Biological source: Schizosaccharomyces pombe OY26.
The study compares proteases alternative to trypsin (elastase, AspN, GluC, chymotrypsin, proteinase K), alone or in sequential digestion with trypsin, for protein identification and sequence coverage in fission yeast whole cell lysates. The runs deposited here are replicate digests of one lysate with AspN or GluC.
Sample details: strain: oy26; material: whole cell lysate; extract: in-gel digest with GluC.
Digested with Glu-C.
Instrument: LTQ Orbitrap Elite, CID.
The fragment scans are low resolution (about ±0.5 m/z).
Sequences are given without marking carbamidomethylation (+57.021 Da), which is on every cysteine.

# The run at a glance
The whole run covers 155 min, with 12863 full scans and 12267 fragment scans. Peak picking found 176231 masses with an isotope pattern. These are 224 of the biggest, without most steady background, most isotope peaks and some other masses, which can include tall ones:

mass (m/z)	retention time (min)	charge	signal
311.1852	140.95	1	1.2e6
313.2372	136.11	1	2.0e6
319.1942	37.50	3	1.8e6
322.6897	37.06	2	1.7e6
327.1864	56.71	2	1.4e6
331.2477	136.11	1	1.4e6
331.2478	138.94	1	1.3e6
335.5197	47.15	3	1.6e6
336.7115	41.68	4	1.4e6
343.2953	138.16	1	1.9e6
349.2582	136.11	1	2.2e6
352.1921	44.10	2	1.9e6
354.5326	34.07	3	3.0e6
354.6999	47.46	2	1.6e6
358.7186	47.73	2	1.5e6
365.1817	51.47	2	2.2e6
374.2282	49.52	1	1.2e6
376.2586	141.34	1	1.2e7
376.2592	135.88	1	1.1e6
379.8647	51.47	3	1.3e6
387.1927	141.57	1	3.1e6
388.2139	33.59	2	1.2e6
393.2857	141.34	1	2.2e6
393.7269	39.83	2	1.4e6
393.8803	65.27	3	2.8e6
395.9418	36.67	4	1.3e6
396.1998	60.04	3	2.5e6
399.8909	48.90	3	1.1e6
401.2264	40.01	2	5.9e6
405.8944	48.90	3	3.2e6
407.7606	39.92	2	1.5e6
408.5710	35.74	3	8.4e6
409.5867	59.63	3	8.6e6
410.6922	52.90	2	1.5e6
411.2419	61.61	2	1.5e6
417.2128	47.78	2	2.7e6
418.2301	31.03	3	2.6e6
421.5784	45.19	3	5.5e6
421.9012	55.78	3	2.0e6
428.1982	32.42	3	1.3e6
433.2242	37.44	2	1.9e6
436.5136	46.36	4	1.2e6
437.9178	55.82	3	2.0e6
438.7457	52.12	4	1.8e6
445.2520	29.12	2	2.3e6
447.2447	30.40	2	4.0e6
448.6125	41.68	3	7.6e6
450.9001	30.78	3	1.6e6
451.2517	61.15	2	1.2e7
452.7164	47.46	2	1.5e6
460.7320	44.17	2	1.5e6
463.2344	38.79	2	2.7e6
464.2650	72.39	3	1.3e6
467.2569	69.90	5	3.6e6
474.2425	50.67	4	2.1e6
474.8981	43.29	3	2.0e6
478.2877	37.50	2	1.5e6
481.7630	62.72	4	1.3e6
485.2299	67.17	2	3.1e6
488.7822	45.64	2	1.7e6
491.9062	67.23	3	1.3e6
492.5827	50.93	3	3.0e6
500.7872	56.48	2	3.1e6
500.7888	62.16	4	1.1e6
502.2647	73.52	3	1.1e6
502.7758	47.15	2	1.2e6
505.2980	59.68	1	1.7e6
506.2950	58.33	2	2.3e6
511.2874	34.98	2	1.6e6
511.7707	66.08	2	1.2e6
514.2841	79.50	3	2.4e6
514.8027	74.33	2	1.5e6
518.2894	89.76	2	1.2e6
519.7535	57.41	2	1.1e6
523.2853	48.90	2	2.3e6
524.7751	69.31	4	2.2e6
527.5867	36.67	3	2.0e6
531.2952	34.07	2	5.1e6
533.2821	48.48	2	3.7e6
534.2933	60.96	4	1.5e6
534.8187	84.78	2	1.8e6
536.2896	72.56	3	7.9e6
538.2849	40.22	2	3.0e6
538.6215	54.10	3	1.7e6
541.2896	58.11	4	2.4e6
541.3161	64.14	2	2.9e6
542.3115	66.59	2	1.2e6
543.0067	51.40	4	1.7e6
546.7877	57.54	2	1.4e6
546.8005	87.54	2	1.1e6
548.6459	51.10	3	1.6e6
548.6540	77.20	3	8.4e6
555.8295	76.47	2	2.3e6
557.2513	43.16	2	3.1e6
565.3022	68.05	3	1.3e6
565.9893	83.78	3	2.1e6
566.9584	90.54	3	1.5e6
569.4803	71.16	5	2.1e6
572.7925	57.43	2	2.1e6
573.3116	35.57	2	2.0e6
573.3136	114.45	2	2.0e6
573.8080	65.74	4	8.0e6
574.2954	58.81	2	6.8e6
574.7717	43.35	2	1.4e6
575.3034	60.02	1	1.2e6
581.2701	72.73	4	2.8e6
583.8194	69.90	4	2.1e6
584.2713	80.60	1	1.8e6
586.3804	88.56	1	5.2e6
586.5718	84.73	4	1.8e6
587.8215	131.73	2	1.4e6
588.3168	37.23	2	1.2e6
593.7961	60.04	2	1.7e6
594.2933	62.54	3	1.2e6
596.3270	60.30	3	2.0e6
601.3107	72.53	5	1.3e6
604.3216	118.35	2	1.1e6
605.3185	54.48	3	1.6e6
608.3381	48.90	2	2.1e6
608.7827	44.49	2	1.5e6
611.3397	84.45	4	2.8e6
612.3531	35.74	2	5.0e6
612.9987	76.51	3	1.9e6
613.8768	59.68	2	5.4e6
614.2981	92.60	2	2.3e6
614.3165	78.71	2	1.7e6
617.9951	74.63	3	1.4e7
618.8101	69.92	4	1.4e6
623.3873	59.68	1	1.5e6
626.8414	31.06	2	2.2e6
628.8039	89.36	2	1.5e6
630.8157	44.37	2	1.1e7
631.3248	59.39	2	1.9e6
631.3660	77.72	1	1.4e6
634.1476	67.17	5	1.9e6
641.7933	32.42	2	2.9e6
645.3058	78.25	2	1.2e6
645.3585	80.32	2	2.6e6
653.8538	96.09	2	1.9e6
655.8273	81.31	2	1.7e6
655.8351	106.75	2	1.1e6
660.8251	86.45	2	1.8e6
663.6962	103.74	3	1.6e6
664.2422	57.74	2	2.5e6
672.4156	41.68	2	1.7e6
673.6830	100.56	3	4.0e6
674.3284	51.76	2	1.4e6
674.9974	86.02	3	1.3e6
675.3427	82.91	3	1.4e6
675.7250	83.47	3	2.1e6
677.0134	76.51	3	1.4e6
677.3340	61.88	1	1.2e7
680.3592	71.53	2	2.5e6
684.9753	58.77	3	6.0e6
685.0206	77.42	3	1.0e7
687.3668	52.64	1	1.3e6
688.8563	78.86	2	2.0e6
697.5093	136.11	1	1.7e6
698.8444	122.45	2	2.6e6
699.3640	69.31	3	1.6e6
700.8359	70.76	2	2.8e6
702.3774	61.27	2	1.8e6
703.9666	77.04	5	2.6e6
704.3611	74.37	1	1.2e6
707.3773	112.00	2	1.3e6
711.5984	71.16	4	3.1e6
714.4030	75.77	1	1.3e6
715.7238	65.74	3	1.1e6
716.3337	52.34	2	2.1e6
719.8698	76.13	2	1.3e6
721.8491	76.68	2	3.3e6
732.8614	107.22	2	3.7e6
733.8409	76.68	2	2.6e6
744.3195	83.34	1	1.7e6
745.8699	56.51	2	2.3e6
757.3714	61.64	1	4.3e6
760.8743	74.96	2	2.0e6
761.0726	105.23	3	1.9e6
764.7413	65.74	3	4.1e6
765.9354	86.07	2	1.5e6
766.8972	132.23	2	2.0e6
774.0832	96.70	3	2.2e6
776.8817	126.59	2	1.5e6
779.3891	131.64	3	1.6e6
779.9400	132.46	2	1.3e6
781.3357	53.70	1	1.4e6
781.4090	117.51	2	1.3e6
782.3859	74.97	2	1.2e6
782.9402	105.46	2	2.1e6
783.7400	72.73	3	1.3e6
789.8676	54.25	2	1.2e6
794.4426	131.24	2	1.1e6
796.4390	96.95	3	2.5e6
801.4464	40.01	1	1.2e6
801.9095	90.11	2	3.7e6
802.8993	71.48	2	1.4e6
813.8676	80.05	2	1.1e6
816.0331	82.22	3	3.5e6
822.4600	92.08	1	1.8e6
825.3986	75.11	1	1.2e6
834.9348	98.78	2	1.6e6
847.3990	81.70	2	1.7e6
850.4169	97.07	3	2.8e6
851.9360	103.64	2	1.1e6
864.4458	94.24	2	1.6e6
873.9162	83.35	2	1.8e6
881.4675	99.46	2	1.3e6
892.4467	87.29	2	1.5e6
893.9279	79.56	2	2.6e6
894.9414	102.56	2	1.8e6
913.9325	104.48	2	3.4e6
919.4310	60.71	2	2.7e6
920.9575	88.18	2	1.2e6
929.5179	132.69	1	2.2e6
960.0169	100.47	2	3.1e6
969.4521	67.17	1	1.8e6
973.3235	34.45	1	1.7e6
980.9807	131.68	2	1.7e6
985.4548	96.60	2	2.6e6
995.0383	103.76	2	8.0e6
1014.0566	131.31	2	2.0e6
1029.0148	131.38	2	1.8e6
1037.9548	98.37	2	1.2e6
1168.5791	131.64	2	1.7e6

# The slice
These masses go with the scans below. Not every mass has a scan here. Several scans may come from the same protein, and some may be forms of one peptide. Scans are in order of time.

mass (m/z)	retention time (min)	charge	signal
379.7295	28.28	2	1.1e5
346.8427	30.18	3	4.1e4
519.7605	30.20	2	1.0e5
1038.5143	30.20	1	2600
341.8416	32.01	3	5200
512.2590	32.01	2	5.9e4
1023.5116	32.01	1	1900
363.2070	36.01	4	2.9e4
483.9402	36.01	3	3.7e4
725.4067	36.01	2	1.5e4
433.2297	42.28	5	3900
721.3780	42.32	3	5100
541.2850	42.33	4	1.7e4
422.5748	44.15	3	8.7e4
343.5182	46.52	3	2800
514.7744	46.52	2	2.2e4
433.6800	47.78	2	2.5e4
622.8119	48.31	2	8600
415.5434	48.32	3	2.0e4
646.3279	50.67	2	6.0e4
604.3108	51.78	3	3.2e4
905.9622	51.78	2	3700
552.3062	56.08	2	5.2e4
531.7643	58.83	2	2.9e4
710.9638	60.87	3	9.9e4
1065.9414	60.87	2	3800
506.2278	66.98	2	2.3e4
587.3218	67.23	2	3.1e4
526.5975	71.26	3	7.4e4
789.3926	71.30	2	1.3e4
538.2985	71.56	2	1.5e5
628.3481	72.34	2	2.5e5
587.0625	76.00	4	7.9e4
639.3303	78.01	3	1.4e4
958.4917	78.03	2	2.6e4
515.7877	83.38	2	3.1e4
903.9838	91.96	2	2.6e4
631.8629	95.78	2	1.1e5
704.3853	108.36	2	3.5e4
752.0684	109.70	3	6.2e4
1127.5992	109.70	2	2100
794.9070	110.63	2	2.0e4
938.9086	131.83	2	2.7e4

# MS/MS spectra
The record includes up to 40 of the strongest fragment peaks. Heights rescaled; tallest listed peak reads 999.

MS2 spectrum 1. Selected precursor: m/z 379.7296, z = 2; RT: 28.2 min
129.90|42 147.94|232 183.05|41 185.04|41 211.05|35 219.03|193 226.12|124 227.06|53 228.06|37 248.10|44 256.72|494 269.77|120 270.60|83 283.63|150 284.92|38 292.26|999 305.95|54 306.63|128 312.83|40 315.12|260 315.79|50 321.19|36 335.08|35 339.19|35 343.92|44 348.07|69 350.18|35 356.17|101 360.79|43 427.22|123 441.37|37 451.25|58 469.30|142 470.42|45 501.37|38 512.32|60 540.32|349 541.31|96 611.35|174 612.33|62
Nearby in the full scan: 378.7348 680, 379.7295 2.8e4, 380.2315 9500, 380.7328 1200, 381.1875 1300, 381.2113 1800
Annotation:
m/z 540.32: b5
m/z 147.94: y1
m/z 219.03: y2
m/z 611.35: b6
m/z 469.30: b4
m/z 356.17: b3
m/z 541.31: b5 isotope
m/z 612.33: b6 isotope
m/z 512.32: a5
m/z 451.25: b4-H2O
m/z 470.42: b4 isotope
m/z 228.06: b2
m/z 339.19: b3-NH3
m/z 211.05: b2-NH3
What it could be:
  RAKLAAE (prob. 0.75)
Source protein: Probable mitochondrial import receptor subunit tom70 (tom70, O14217), if the peptide is right

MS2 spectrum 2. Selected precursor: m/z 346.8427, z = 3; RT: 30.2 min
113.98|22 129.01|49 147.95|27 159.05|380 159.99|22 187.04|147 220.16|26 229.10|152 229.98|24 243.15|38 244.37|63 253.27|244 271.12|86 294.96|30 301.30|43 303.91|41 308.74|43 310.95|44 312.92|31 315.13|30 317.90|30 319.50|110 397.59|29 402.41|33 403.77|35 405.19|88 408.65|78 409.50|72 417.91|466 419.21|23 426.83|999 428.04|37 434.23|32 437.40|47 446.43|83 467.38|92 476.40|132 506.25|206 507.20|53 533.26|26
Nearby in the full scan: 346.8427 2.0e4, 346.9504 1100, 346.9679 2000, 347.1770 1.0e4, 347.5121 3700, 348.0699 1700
Annotation:
m/z 426.83: y7++
m/z 417.91: y7-H2O++
m/z 159.05: a2
m/z 506.25: y4
m/z 187.04: b2
m/z 476.40: y8++
m/z 319.50: y5++
m/z 467.38: y8-H2O++
m/z 405.19: y3
m/z 446.43: b8++
m/z 507.20: y4 isotope
m/z 315.13: b3
m/z 147.95: y1
m/z 533.26: b5
What it could be:
  SVKSMTKEE (prob. 0.99)
Source protein: Probable mitochondrial import receptor subunit tom70 (tom70, O14217)

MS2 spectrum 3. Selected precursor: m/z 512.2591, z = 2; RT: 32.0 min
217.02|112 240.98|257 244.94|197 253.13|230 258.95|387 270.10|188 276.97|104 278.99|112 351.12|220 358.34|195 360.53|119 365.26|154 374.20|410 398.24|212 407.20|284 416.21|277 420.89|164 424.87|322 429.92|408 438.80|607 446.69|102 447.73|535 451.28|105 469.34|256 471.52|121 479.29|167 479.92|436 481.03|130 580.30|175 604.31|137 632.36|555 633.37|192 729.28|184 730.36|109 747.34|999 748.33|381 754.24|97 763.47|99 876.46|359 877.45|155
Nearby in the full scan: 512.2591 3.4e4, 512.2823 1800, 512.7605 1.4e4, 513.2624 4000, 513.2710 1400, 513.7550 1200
Annotation:
m/z 747.34: b6
m/z 438.80: b7++
m/z 632.36: b5
m/z 374.20: b6++
m/z 748.33: b6 isotope
m/z 876.46: b7
m/z 469.34: b4
m/z 253.13: b2-NH3
m/z 398.24: b3
m/z 633.37: b5 isotope
m/z 270.10: b2
m/z 729.28: b6-H2O
m/z 877.45: b7 isotope
m/z 451.28: b4-H2O
m/z 276.97: y2
m/z 754.24: y6
What it could be:
  IRKAYDEE (prob. 0.99)
Source protein: Uncharacterized calcium-binding protein C800.10c (SPBC800.10c, Q9HGL2)

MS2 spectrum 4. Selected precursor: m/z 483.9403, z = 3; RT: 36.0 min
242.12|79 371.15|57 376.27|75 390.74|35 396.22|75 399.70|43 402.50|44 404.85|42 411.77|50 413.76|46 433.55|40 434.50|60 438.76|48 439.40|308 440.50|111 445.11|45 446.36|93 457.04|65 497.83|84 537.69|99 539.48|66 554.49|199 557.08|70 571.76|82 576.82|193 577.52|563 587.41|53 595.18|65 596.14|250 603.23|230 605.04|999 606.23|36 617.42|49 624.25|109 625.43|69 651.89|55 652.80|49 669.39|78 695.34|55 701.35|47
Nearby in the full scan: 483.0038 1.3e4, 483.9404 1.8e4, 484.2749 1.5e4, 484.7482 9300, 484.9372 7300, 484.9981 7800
Annotation:
m/z 605.04: y11++
m/z 439.40: b4-NH3
m/z 554.49: y10++
m/z 440.50: b4-NH3 isotope
m/z 624.25: y5
m/z 446.36: y12+++
m/z 497.83: y9++
m/z 242.12: b2
m/z 695.34: y6
m/z 651.89: b12++
m/z 413.76: b8++
What it could be:
  LKTLGNKAYGQKE (prob. 0.99)
Source protein: Probable mitochondrial import receptor subunit tom70 (tom70, O14217)

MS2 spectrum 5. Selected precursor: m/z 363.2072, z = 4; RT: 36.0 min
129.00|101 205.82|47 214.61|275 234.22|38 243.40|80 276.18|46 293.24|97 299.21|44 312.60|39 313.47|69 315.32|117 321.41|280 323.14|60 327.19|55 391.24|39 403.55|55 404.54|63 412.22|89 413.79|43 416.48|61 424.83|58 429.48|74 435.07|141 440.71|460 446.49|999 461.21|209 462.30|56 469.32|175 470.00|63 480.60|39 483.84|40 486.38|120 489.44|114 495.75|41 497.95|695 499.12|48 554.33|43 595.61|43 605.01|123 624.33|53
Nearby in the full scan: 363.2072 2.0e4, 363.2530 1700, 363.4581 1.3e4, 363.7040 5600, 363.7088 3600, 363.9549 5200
The same neutral mass as scan 4, in a different charge state and at about the same time. Shared peaks include scan 4's b8++, y5, y9++, y10++, y11++ and y12+++.
Annotation:
m/z 446.49: y12+++
m/z 497.95: y9++
m/z 461.21: y4
m/z 469.32: y8++
m/z 435.07: b12+++
m/z 605.01: y11++
m/z 486.38: b9-H2O++
m/z 315.32: a3
m/z 412.22: y7++
m/z 462.30: y4 isotope
m/z 624.33: y5
m/z 276.18: y2
m/z 413.79: b8++
m/z 554.33: y10++
What it could be:
  LKTLGNKAYGQKE (prob. 0.99)
Source protein: Probable mitochondrial import receptor subunit tom70 (tom70, O14217)

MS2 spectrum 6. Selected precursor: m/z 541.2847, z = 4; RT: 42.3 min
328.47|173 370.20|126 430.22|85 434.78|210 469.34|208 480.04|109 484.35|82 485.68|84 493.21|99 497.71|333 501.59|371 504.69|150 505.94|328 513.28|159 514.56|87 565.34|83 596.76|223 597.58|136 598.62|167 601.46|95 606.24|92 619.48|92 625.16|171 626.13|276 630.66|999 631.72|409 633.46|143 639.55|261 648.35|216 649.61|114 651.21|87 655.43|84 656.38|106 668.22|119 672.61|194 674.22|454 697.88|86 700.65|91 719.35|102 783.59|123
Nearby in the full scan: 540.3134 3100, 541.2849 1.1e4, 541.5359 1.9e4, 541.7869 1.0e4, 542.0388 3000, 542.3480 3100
Annotation:
m/z 674.22: y18+++
m/z 505.94: b14+++
m/z 596.76: y11++
m/z 648.35: y6
m/z 469.34: b5
m/z 370.20: b4
m/z 783.59: y14++
What it could be:
  AAKVVKEEDLKSSETGKDVE (prob. 0.99)
Source protein: Probable mitochondrial import receptor subunit tom70 (tom70, O14217)

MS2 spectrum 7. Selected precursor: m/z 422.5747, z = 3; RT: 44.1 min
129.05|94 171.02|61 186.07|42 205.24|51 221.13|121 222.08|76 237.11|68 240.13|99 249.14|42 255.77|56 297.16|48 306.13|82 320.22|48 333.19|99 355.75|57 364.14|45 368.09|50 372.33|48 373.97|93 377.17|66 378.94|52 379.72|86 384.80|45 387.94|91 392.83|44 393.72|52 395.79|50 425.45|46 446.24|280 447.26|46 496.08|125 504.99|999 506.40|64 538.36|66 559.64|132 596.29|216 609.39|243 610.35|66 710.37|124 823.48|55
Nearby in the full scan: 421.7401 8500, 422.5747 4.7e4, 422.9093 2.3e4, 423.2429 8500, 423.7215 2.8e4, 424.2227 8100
Annotation: none made
What it could be: no reliable match

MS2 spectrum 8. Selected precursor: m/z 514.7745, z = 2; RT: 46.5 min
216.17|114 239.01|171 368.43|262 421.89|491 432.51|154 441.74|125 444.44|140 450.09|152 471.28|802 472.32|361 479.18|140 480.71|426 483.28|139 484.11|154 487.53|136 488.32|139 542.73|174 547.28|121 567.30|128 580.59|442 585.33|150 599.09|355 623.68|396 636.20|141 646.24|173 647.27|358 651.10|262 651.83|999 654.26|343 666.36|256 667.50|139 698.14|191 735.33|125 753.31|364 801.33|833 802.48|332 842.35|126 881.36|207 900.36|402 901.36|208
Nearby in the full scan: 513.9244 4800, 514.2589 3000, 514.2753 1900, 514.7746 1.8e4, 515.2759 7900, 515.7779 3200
Annotation:
m/z 801.33: y7
m/z 900.36: y8
m/z 753.31: b7
m/z 654.26: y6
m/z 802.48: y7 isotope
m/z 666.36: b6
m/z 901.36: y8 isotope
m/z 881.36: b8
m/z 636.20: y6-H2O
m/z 667.50: b6 isotope
m/z 567.30: y5
m/z 735.33: b7-H2O
What it could be:
  KVFSGFSKE (prob. 0.99)
Source protein: Probable 26S proteasome regulatory subunit p27 (nas2, O94393)

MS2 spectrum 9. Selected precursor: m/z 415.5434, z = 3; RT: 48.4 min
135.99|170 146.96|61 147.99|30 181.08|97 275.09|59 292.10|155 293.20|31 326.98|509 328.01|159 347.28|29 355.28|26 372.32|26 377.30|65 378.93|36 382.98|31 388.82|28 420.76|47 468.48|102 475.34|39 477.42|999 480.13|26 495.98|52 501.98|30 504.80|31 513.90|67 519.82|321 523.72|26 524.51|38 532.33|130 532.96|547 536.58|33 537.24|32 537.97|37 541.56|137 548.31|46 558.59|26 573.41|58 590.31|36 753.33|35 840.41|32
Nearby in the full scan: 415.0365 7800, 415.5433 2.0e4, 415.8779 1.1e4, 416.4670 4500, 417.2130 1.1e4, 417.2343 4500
Annotation:
m/z 477.42: y8++
m/z 135.99: imm Y
m/z 292.10: b2
m/z 541.56: y9++
m/z 532.33: y9-H2O++
m/z 468.48: y8-H2O++
m/z 420.76: y7++
m/z 475.34: y4
m/z 590.31: y5
m/z 840.41: y7
m/z 347.28: y3
What it could be:
  YQLSYDKAKE (prob. 0.99)
Source protein: Probable mitochondrial import receptor subunit tom70 (tom70, O14217)

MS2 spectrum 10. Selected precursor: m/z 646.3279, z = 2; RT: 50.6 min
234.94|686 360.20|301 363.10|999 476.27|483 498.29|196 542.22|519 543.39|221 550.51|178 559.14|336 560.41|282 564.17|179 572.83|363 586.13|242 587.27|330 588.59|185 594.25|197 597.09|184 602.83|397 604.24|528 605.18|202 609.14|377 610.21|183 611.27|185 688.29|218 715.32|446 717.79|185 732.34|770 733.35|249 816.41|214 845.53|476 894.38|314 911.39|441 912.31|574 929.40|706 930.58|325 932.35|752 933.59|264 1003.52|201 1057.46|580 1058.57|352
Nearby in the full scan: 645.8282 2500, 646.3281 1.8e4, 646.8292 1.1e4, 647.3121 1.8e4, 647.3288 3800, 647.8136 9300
Annotation:
m/z 363.10: y3
m/z 732.34: y6
m/z 932.35: y8
m/z 929.40: b9
m/z 234.94: y2
m/z 1057.46: b10
m/z 604.24: y5
m/z 542.22: b6-H2O
m/z 476.27: y4
m/z 845.53: y7
m/z 911.39: b9-H2O
m/z 602.83: y11++
m/z 572.83: b11++
m/z 1058.57: b10 isotope
m/z 559.14: y10++
m/z 930.58: b9 isotope
m/z 360.20: b4
m/z 560.41: b6
m/z 733.35: y6 isotope
m/z 586.13: y5-H2O
m/z 543.39: b6-H2O isotope
m/z 688.29: b7
m/z 816.41: b8
m/z 605.18: y5 isotope
m/z 1003.52: y9
m/z 550.51: y10-H2O++
What it could be:
  SSNASIQQLKSE (prob. 0.99)
Source protein: Uncharacterized calcium-binding protein C800.10c (SPBC800.10c, Q9HGL2)

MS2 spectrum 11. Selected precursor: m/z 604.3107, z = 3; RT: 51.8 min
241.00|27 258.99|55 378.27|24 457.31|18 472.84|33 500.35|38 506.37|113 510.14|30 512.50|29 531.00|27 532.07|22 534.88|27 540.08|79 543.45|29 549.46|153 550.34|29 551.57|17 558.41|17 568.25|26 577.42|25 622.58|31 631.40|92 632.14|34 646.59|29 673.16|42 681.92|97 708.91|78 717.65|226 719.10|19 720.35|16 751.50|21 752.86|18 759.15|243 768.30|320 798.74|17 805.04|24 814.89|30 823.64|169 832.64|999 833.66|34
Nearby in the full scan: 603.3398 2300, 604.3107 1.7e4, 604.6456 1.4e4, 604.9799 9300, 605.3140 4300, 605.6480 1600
Annotation:
m/z 832.64: b15++
m/z 768.30: b14++
m/z 759.15: b14-H2O++
m/z 717.65: b13++
m/z 823.64: b15-H2O++
m/z 549.46: b15-H2O+++
m/z 681.92: b12++
m/z 631.40: b11++
m/z 378.27: y3
m/z 720.35: b6
What it could be:
  YKINNSKTQLATATEE (prob. 0.90)
Source protein: Uncharacterized calcium-binding protein C800.10c (SPBC800.10c, Q9HGL2)

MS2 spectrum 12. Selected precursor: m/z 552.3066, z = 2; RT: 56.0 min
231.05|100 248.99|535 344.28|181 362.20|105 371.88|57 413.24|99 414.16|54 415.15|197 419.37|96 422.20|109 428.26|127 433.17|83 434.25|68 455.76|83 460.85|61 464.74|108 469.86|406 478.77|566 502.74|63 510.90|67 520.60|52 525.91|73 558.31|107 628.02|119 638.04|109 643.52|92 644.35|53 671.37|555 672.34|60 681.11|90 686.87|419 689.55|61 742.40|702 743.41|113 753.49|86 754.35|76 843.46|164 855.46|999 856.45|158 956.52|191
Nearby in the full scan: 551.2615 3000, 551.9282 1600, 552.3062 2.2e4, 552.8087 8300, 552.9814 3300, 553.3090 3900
Annotation:
m/z 855.46: b8
m/z 742.40: b7
m/z 478.77: b9++
m/z 671.37: b6
m/z 248.99: y2
m/z 415.15: y4-H2O
m/z 956.52: b9
m/z 856.45: b8 isotope
m/z 428.26: b8++
m/z 743.41: b7 isotope
m/z 558.31: b5
m/z 362.20: y3
m/z 231.05: y2-H2O
m/z 413.24: b4-NH3
m/z 433.17: y4
m/z 672.34: b6 isotope
m/z 371.88: b7++
What it could be:
  ATRTQIALTE (prob. 0.99)
Source protein: Probable mitochondrial import receptor subunit tom70 (tom70, O14217)

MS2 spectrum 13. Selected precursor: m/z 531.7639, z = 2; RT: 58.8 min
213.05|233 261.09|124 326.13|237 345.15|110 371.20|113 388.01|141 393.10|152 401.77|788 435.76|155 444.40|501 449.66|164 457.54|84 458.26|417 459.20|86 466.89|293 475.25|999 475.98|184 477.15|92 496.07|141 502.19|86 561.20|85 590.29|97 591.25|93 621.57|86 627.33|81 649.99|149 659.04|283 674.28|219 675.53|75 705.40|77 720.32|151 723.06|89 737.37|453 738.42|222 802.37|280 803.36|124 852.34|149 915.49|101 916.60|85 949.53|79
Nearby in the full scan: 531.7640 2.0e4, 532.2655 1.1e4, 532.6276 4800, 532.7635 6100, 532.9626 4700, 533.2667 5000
Annotation:
m/z 475.25: y8++
m/z 401.77: b7++
m/z 737.37: y6
m/z 458.26: b8++
m/z 802.37: b7
m/z 326.13: b3
m/z 738.42: y6 isotope
m/z 674.28: b6
m/z 720.32: y6-NH3
m/z 852.34: y7
m/z 803.36: b7 isotope
m/z 261.09: y2
m/z 371.20: y3-H2O
m/z 915.49: b8
m/z 949.53: y8
What it could be:
  LPDPNHQLE (prob. 0.95)
Source protein: Uncharacterized calcium-binding protein C800.10c (SPBC800.10c, Q9HGL2)

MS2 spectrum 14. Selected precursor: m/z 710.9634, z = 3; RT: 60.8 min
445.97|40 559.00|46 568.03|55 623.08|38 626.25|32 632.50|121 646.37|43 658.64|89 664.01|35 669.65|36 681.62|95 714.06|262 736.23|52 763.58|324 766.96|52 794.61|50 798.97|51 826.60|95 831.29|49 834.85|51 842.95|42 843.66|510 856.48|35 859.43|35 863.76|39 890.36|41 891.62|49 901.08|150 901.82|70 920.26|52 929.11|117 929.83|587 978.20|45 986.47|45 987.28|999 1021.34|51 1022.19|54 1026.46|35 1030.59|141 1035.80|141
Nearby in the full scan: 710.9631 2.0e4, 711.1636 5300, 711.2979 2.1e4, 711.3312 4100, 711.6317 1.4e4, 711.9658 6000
Annotation:
m/z 987.28: y16++
m/z 929.83: y15++
m/z 843.66: y13++
m/z 763.58: y12++
m/z 714.06: y11++
m/z 901.08: y14++
m/z 1030.59: y17++
m/z 632.50: y10++
m/z 681.62: y17-H2O+++ or y17-NH3+++
m/z 658.64: y16+++
m/z 568.03: y9++
m/z 646.37: y5
m/z 890.36: y7
What it could be:
  ASDGDCVYEEDEDTRKLE (prob. 0.99)
Source protein: Probable low-specificity L-threonine aldolase (gly1, O13940)

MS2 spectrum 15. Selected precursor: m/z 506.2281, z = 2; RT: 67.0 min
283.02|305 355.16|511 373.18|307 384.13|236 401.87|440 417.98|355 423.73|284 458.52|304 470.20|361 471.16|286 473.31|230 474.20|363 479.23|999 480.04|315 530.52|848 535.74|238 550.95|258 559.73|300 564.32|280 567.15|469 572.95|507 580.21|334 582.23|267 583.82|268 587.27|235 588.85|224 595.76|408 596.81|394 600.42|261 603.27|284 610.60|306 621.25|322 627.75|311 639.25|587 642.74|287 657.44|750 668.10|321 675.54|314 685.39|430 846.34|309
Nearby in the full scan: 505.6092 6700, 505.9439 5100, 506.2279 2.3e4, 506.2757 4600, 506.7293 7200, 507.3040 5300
Annotation:
m/z 639.25: y6
m/z 355.16: b4-H2O
m/z 474.20: b5
m/z 373.18: b4
What it could be:
  (+42.01)-SGSVTSTTTE (prob. 0.35)
Source protein: Probable low-specificity L-threonine aldolase (gly1, O13940), if the peptide is right

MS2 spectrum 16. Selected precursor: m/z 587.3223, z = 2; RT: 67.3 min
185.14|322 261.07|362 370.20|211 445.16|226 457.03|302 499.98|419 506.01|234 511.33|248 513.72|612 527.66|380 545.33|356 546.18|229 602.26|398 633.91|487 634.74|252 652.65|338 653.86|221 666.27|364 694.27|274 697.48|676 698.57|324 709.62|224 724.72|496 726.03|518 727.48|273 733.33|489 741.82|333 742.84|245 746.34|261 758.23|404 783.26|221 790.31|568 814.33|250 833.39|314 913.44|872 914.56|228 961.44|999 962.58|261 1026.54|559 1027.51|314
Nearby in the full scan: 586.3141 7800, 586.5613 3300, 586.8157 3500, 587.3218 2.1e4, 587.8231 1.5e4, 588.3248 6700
Annotation:
m/z 961.44: y8
m/z 913.44: b8
m/z 697.48: b6
m/z 513.72: b9++
m/z 1026.54: b9
m/z 261.07: y2
m/z 698.57: b6 isotope
m/z 185.14: a2
m/z 833.39: y7
m/z 1027.51: b9 isotope
m/z 962.58: y8 isotope
m/z 914.56: b8 isotope
What it could be:
  VIKQLDSELE (prob. 0.99)
Source protein: Probable prefoldin subunit 5 (bob1, O94307)

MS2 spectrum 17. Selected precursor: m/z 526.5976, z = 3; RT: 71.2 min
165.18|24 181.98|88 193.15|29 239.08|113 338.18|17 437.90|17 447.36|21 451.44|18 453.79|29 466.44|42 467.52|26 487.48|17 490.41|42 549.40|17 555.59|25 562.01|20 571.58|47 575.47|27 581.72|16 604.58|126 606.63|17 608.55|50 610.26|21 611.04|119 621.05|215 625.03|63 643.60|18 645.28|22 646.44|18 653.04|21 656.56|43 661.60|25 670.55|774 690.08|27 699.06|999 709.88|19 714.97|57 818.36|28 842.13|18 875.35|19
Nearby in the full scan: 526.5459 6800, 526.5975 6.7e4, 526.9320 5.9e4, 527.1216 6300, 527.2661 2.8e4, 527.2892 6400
Annotation:
m/z 699.06: b13++
m/z 670.55: y12++ or b12++
m/z 621.05: b11++
m/z 604.58: y11-H2O++
m/z 239.08: y2 or b2
m/z 181.98: y1
m/z 645.28: y5
What it could be:
  THIVAKPGEFCVGY (prob. 0.90)
Source protein: Probable low-specificity L-threonine aldolase (gly1, O13940)

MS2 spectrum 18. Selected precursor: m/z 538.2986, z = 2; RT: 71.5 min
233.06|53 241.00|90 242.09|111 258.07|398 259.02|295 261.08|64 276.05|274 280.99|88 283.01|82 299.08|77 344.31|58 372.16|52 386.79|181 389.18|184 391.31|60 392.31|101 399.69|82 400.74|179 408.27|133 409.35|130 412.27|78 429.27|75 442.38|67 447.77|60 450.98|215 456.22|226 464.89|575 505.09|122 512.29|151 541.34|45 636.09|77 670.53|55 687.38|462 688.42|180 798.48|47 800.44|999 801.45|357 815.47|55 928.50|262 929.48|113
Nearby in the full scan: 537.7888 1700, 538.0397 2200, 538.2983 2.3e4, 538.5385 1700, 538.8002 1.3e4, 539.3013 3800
Annotation:
m/z 800.44: b7
m/z 464.89: b8++
m/z 687.38: b6
m/z 258.07: y2-H2O
m/z 801.45: b7 isotope
m/z 276.05: y2
m/z 928.50: b8
m/z 389.18: y3
m/z 688.42: b6 isotope
m/z 400.74: b7++
m/z 512.29: a5
m/z 929.48: b8 isotope
m/z 412.27: b4
m/z 299.08: b3
m/z 344.31: b6++
m/z 372.16: y3-NH3
What it could be:
  AARLQFIQE (prob. 0.99)
Source protein: Uncharacterized urease accessory protein ureG-like (SPCPB16A4.05c, Q96WV0)

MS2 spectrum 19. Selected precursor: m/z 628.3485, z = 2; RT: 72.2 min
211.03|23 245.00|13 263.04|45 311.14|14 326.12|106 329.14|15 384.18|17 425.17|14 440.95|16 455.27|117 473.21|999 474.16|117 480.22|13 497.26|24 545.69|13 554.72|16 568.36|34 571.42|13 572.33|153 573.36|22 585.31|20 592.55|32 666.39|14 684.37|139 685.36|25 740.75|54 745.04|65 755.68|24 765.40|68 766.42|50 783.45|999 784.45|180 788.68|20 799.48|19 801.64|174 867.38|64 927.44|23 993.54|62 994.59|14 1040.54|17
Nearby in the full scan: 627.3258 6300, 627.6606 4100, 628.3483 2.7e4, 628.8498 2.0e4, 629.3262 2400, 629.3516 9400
Annotation:
m/z 473.21: y4
m/z 783.45: b8
m/z 784.45: b8 isotope
m/z 572.33: y5
m/z 684.37: b7
m/z 455.27: y4-H2O or y9-H2O++
m/z 474.16: y4 isotope
m/z 765.40: b8-H2O
m/z 993.54: b10
m/z 263.04: y2
m/z 568.36: b6-NH3
m/z 685.36: b7 isotope
m/z 497.26: b5-NH3
m/z 927.44: y9
m/z 573.36: y5 isotope
m/z 585.31: b6
m/z 329.14: b3
m/z 666.39: b7-H2O
m/z 311.14: b3-H2O
m/z 994.59: b10 isotope
What it could be:
  NTIKGAVVPLDE (prob. 0.99)
Source protein: Probable low-specificity L-threonine aldolase (gly1, O13940)

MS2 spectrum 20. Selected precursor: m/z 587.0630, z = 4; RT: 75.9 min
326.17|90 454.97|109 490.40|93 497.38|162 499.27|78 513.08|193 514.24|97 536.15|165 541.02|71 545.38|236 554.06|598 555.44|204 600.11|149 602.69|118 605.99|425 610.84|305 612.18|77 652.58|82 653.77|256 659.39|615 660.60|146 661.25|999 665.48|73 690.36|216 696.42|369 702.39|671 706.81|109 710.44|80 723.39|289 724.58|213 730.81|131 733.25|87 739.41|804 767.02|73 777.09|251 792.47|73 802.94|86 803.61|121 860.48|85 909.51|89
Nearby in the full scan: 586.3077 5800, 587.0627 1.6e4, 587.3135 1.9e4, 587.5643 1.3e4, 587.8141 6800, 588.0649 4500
Annotation: none made
What it could be: not identified

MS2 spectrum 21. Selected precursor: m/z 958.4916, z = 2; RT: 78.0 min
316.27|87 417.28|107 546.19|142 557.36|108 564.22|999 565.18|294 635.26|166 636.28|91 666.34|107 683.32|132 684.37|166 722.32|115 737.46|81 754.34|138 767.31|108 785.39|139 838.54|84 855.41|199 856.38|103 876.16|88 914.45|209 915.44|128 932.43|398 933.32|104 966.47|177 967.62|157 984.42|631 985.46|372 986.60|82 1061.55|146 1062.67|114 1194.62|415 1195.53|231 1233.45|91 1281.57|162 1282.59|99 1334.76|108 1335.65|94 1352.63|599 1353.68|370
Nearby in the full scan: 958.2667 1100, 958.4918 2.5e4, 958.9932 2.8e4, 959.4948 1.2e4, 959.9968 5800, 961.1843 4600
Annotation:
m/z 564.22: y5
m/z 984.42: b9
m/z 1352.63: b13
m/z 1194.62: b11
m/z 932.43: y9
m/z 985.46: b9 isotope
m/z 1353.68: b13 isotope
m/z 565.18: y5 isotope
m/z 1195.53: b11 isotope
m/z 914.45: y9-H2O
m/z 855.41: b8
m/z 966.47: b9-H2O
m/z 635.26: y6
m/z 1281.57: b12
m/z 1061.55: y10
m/z 546.19: y5-H2O
m/z 754.34: b7
m/z 683.32: b6
m/z 915.44: y9-H2O isotope
m/z 722.32: y7
m/z 1062.67: y10 isotope
m/z 1334.76: b13-H2O
m/z 666.34: b6-NH3
m/z 933.32: y9 isotope
m/z 856.38: b8 isotope
m/z 1282.59: b12 isotope
m/z 636.28: y6 isotope
m/z 1233.45: y12
m/z 838.54: b8-NH3
m/z 737.46: b7-NH3
What it could be:
  IANKQQATEPISAPFATE (prob. 0.90)
Source protein: Uncharacterized calcium-binding protein C800.10c (SPBC800.10c, Q9HGL2)

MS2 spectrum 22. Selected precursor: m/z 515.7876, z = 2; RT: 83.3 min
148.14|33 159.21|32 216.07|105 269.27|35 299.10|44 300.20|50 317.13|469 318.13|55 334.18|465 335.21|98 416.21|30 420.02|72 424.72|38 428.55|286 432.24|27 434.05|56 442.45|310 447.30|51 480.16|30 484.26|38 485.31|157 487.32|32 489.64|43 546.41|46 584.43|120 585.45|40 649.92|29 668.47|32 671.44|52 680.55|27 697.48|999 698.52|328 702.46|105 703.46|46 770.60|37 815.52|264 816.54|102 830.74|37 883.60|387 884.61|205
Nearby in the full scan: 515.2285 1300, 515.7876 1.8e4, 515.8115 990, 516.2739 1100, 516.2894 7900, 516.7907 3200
Annotation:
m/z 697.48: b6
m/z 317.13: y2-NH3
m/z 334.18: y2
m/z 883.60: b7
m/z 698.52: b6 isotope
m/z 442.45: b7++
m/z 815.52: y6
m/z 884.61: b7 isotope
m/z 485.31: b4
m/z 584.43: b5
m/z 216.07: b2
m/z 702.46: y5
m/z 816.54: y6 isotope
m/z 447.30: y3
m/z 703.46: y5 isotope
m/z 546.41: y4
m/z 585.45: b5 isotope
m/z 148.14: y1
m/z 159.21: imm W
m/z 680.55: b6-NH3
What it could be:
  SQLRVLWE (prob. 0.99)
Source protein: Putative D-lactate dehydrogenase C713.03, mitochondrial (SPBC713.03, Q9C1X2)

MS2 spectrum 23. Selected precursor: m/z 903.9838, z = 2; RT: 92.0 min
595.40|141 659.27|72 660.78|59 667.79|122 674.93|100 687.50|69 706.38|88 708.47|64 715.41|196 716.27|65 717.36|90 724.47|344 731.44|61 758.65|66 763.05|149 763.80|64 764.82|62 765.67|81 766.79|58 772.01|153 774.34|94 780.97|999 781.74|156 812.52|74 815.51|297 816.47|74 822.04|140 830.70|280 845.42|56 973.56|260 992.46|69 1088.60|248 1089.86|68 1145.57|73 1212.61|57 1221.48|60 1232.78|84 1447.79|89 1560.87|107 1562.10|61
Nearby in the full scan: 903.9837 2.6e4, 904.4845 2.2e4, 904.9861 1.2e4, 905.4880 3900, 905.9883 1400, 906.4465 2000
Annotation:
m/z 780.97: b15++
m/z 724.47: b14++
m/z 815.51: b7
m/z 830.70: b16++
m/z 973.56: b9
m/z 1088.60: b10
m/z 595.40: b5
m/z 1560.87: b15
m/z 1447.79: b14
m/z 1232.78: b12
m/z 1145.57: b11
m/z 992.46: y10
m/z 1212.61: y12
m/z 845.42: y16-H2O++
What it could be:
  VLLIRGYSADGSTNLVE (prob. 0.99)
Source protein: Probable 26S proteasome regulatory subunit p27 (nas2, O94393)

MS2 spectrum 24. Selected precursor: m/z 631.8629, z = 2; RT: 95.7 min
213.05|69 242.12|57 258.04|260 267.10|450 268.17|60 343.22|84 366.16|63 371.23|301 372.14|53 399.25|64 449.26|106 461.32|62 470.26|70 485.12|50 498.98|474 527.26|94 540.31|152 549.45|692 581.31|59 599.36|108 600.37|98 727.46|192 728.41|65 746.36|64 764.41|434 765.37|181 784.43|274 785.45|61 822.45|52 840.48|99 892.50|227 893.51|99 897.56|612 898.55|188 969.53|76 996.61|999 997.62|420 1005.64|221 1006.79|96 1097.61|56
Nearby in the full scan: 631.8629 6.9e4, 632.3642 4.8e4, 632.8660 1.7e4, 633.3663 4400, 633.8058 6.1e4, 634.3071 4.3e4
Annotation: none made
What it could be: no peptide assigned

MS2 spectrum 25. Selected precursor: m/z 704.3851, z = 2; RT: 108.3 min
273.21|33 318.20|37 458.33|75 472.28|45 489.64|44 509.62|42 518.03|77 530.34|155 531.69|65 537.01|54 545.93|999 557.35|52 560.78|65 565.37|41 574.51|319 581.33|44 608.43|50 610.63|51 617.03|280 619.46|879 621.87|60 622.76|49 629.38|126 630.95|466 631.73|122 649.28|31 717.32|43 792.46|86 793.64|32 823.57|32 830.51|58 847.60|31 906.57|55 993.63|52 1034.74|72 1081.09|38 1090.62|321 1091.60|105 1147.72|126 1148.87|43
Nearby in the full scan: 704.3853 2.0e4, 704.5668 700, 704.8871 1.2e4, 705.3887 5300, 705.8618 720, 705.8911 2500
Annotation:
m/z 545.93: y9++
m/z 619.46: y10++
m/z 630.95: b11++
m/z 1090.62: y9
m/z 574.51: b10++
m/z 530.34: y4
m/z 629.38: y5
m/z 1147.72: b10
m/z 1091.60: y9 isotope
m/z 792.46: y6
m/z 906.57: y7
m/z 993.63: y8
m/z 1148.87: b10 isotope
m/z 318.20: b3
m/z 793.64: y6 isotope
What it could be:
  GIFPSNYVRLLE (prob. 0.99)
Source protein: Protein csh3 (csh3, O43125)

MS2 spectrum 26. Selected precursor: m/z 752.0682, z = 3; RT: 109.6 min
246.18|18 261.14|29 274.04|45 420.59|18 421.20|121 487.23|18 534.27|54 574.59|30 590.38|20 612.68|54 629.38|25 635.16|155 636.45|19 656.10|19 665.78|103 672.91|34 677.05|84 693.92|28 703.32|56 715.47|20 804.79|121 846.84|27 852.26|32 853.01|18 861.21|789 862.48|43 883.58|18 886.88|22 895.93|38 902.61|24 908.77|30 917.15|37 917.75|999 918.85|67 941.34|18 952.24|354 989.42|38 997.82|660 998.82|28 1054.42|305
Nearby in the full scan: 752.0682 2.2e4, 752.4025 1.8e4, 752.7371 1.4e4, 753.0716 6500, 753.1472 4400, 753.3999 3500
Annotation:
m/z 917.75: b17++
m/z 861.21: b16++
m/z 997.82: b18++
m/z 1054.42: b19++
m/z 804.79: b15++
m/z 421.20: y3
m/z 665.78: b18+++
m/z 677.05: b12++
m/z 534.27: y4
m/z 989.42: y9
m/z 261.14: y2
m/z 693.92: y12++
m/z 629.38: y5-H2O
m/z 902.61: y8
What it could be:
  NKLILGNDIHFSPTGLICLE (prob. 0.90)
Source protein: Probable low-specificity L-threonine aldolase (gly1, O13940)

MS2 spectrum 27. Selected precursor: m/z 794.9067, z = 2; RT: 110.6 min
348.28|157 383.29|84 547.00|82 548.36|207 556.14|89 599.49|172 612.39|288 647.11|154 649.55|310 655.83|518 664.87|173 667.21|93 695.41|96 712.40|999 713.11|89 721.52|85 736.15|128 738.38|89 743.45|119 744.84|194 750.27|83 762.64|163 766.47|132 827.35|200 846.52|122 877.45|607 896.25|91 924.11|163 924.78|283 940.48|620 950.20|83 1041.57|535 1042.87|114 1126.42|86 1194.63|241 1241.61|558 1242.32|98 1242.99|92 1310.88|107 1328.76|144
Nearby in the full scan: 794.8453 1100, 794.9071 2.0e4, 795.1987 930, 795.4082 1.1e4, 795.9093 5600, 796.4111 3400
Annotation:
m/z 712.40: b7
m/z 940.48: b9
m/z 877.45: y8
m/z 1241.61: b12
m/z 1041.57: b10
m/z 649.55: y6
m/z 548.36: y5
m/z 827.35: b8
m/z 664.87: b13++ or y13-H2O++
m/z 762.64: y7
m/z 348.28: y3
m/z 1328.76: b13
m/z 695.41: b7-NH3
m/z 738.38: y14++
m/z 721.52: b14++
What it could be:
  (+42.01)-AEGNKAVDLTSLSLE (prob. 0.99)
Source protein: Probable prefoldin subunit 5 (bob1, O94307)

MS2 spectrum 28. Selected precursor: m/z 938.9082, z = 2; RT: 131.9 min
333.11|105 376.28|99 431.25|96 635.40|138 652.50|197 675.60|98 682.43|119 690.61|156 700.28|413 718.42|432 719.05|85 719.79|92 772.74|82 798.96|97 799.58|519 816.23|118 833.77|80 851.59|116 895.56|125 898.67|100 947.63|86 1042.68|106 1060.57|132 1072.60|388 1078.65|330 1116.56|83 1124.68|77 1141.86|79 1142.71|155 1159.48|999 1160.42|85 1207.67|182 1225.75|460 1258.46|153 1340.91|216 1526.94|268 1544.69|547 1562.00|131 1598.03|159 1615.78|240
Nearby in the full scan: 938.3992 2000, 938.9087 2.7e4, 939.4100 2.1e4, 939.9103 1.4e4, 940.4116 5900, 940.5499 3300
Annotation:
m/z 1159.48: y10
m/z 1544.69: b14
m/z 799.58: y7
m/z 1225.75: b11
m/z 718.42: b7
m/z 1072.60: y9
m/z 1078.65: b10
m/z 1526.94: b14-H2O
m/z 1615.78: b15
m/z 1340.91: b12
m/z 652.50: y6
m/z 1207.67: b11-H2O
m/z 1598.03: b15-H2O
m/z 690.61: a7
m/z 1142.71: y10-NH3
m/z 1258.46: y11
m/z 635.40: y6-NH3
m/z 1060.57: b10-H2O
m/z 1562.00: y14
m/z 895.56: y8-NH3
m/z 333.11: y3
m/z 431.25: b4
m/z 947.63: b9-H2O
m/z 1160.42: y10 isotope
m/z 1141.86: y10-H2O
What it could be:
  ALMDSTVSCIFDGFANE (prob. 0.99)
Source protein: Probable mitochondrial import receptor subunit tom70 (tom70, O14217)

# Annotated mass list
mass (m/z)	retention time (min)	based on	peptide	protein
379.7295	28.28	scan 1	RAKLAAE (uncertain)	tom70, if the peptide is right
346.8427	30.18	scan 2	SVKSMTKEE	tom70
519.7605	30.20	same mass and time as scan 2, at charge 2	SVKSMTKEE	tom70
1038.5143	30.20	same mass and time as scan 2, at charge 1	SVKSMTKEE	tom70
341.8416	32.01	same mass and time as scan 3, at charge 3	IRKAYDEE	SPBC800.10c
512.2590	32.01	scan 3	IRKAYDEE	SPBC800.10c
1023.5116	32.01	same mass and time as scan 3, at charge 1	IRKAYDEE	SPBC800.10c
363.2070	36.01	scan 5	LKTLGNKAYGQKE	tom70
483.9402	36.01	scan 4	LKTLGNKAYGQKE	tom70
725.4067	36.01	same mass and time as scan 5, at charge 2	LKTLGNKAYGQKE	tom70
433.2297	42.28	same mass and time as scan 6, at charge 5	AAKVVKEEDLKSSETGKDVE	tom70
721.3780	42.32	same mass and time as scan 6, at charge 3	AAKVVKEEDLKSSETGKDVE	tom70
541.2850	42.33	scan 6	AAKVVKEEDLKSSETGKDVE	tom70
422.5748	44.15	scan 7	unlabelled	-
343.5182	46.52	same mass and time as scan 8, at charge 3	KVFSGFSKE	nas2
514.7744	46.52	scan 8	KVFSGFSKE	nas2
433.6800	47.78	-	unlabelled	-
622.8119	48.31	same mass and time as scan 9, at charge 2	YQLSYDKAKE	tom70
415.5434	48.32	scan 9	YQLSYDKAKE	tom70
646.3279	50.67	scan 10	SSNASIQQLKSE	SPBC800.10c
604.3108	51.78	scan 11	YKINNSKTQLATATEE	SPBC800.10c
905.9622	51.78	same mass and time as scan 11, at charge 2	YKINNSKTQLATATEE	SPBC800.10c
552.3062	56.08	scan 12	ATRTQIALTE	tom70
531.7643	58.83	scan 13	LPDPNHQLE	SPBC800.10c
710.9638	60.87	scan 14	ASDGDCVYEEDEDTRKLE	gly1
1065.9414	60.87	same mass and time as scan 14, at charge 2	ASDGDCVYEEDEDTRKLE	gly1
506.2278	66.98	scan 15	(+42.01)-SGSVTSTTTE (only a guess)	gly1, if the peptide is right
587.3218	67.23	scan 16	VIKQLDSELE	bob1
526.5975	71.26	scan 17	THIVAKPGEFCVGY	gly1
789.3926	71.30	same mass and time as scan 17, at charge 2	THIVAKPGEFCVGY	gly1
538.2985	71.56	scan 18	AARLQFIQE	SPCPB16A4.05c
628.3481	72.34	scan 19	NTIKGAVVPLDE	gly1
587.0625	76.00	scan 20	unlabelled	-
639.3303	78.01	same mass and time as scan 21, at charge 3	IANKQQATEPISAPFATE	SPBC800.10c
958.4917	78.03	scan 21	IANKQQATEPISAPFATE	SPBC800.10c
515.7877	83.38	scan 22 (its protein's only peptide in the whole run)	SQLRVLWE	SPBC713.03 (rests on one peptide)
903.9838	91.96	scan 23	VLLIRGYSADGSTNLVE	nas2
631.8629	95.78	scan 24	unlabelled	-
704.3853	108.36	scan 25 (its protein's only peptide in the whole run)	GIFPSNYVRLLE	csh3 (rests on one peptide)
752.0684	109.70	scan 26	NKLILGNDIHFSPTGLICLE	gly1
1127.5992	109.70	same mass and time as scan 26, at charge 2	NKLILGNDIHFSPTGLICLE	gly1
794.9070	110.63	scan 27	(+42.01)-AEGNKAVDLTSLSLE	bob1
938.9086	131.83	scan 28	ALMDSTVSCIFDGFANE	tom70

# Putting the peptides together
- Scans 2, 4, 5, 6, 9, 12 and 28: 6 peptides of Probable mitochondrial import receptor subunit tom70 (tom70, O14217). These scans cover residues 82-101, 138-146, 154-166, 237-253, 325-334 and 603-612 of its 625 residues. Scan 1 may belong here too.
- Scans 3, 10, 11, 13 and 21: 5 peptides of Uncharacterized calcium-binding protein C800.10c (SPBC800.10c, Q9HGL2). These scans cover residues 543-550, 612-623, 664-679, 896-913 and 993-1001 of its 1116 residues.
- Scans 8 and 23: 2 peptides of Probable 26S proteasome regulatory subunit p27 (nas2, O94393). These scans cover residues 79-87 and 178-194 of its 213 residues.
- Scans 14, 17, 19 and 26: 4 peptides of Probable low-specificity L-threonine aldolase (gly1, O13940). These scans cover residues 50-67, 146-177 and 363-376 of its 376 residues. Scan 15 may belong here too.
- Scans 16 and 27: 2 peptides of Probable prefoldin subunit 5 (bob1, O94307). These scans cover residues 2-16 and 21-30 of its 154 residues.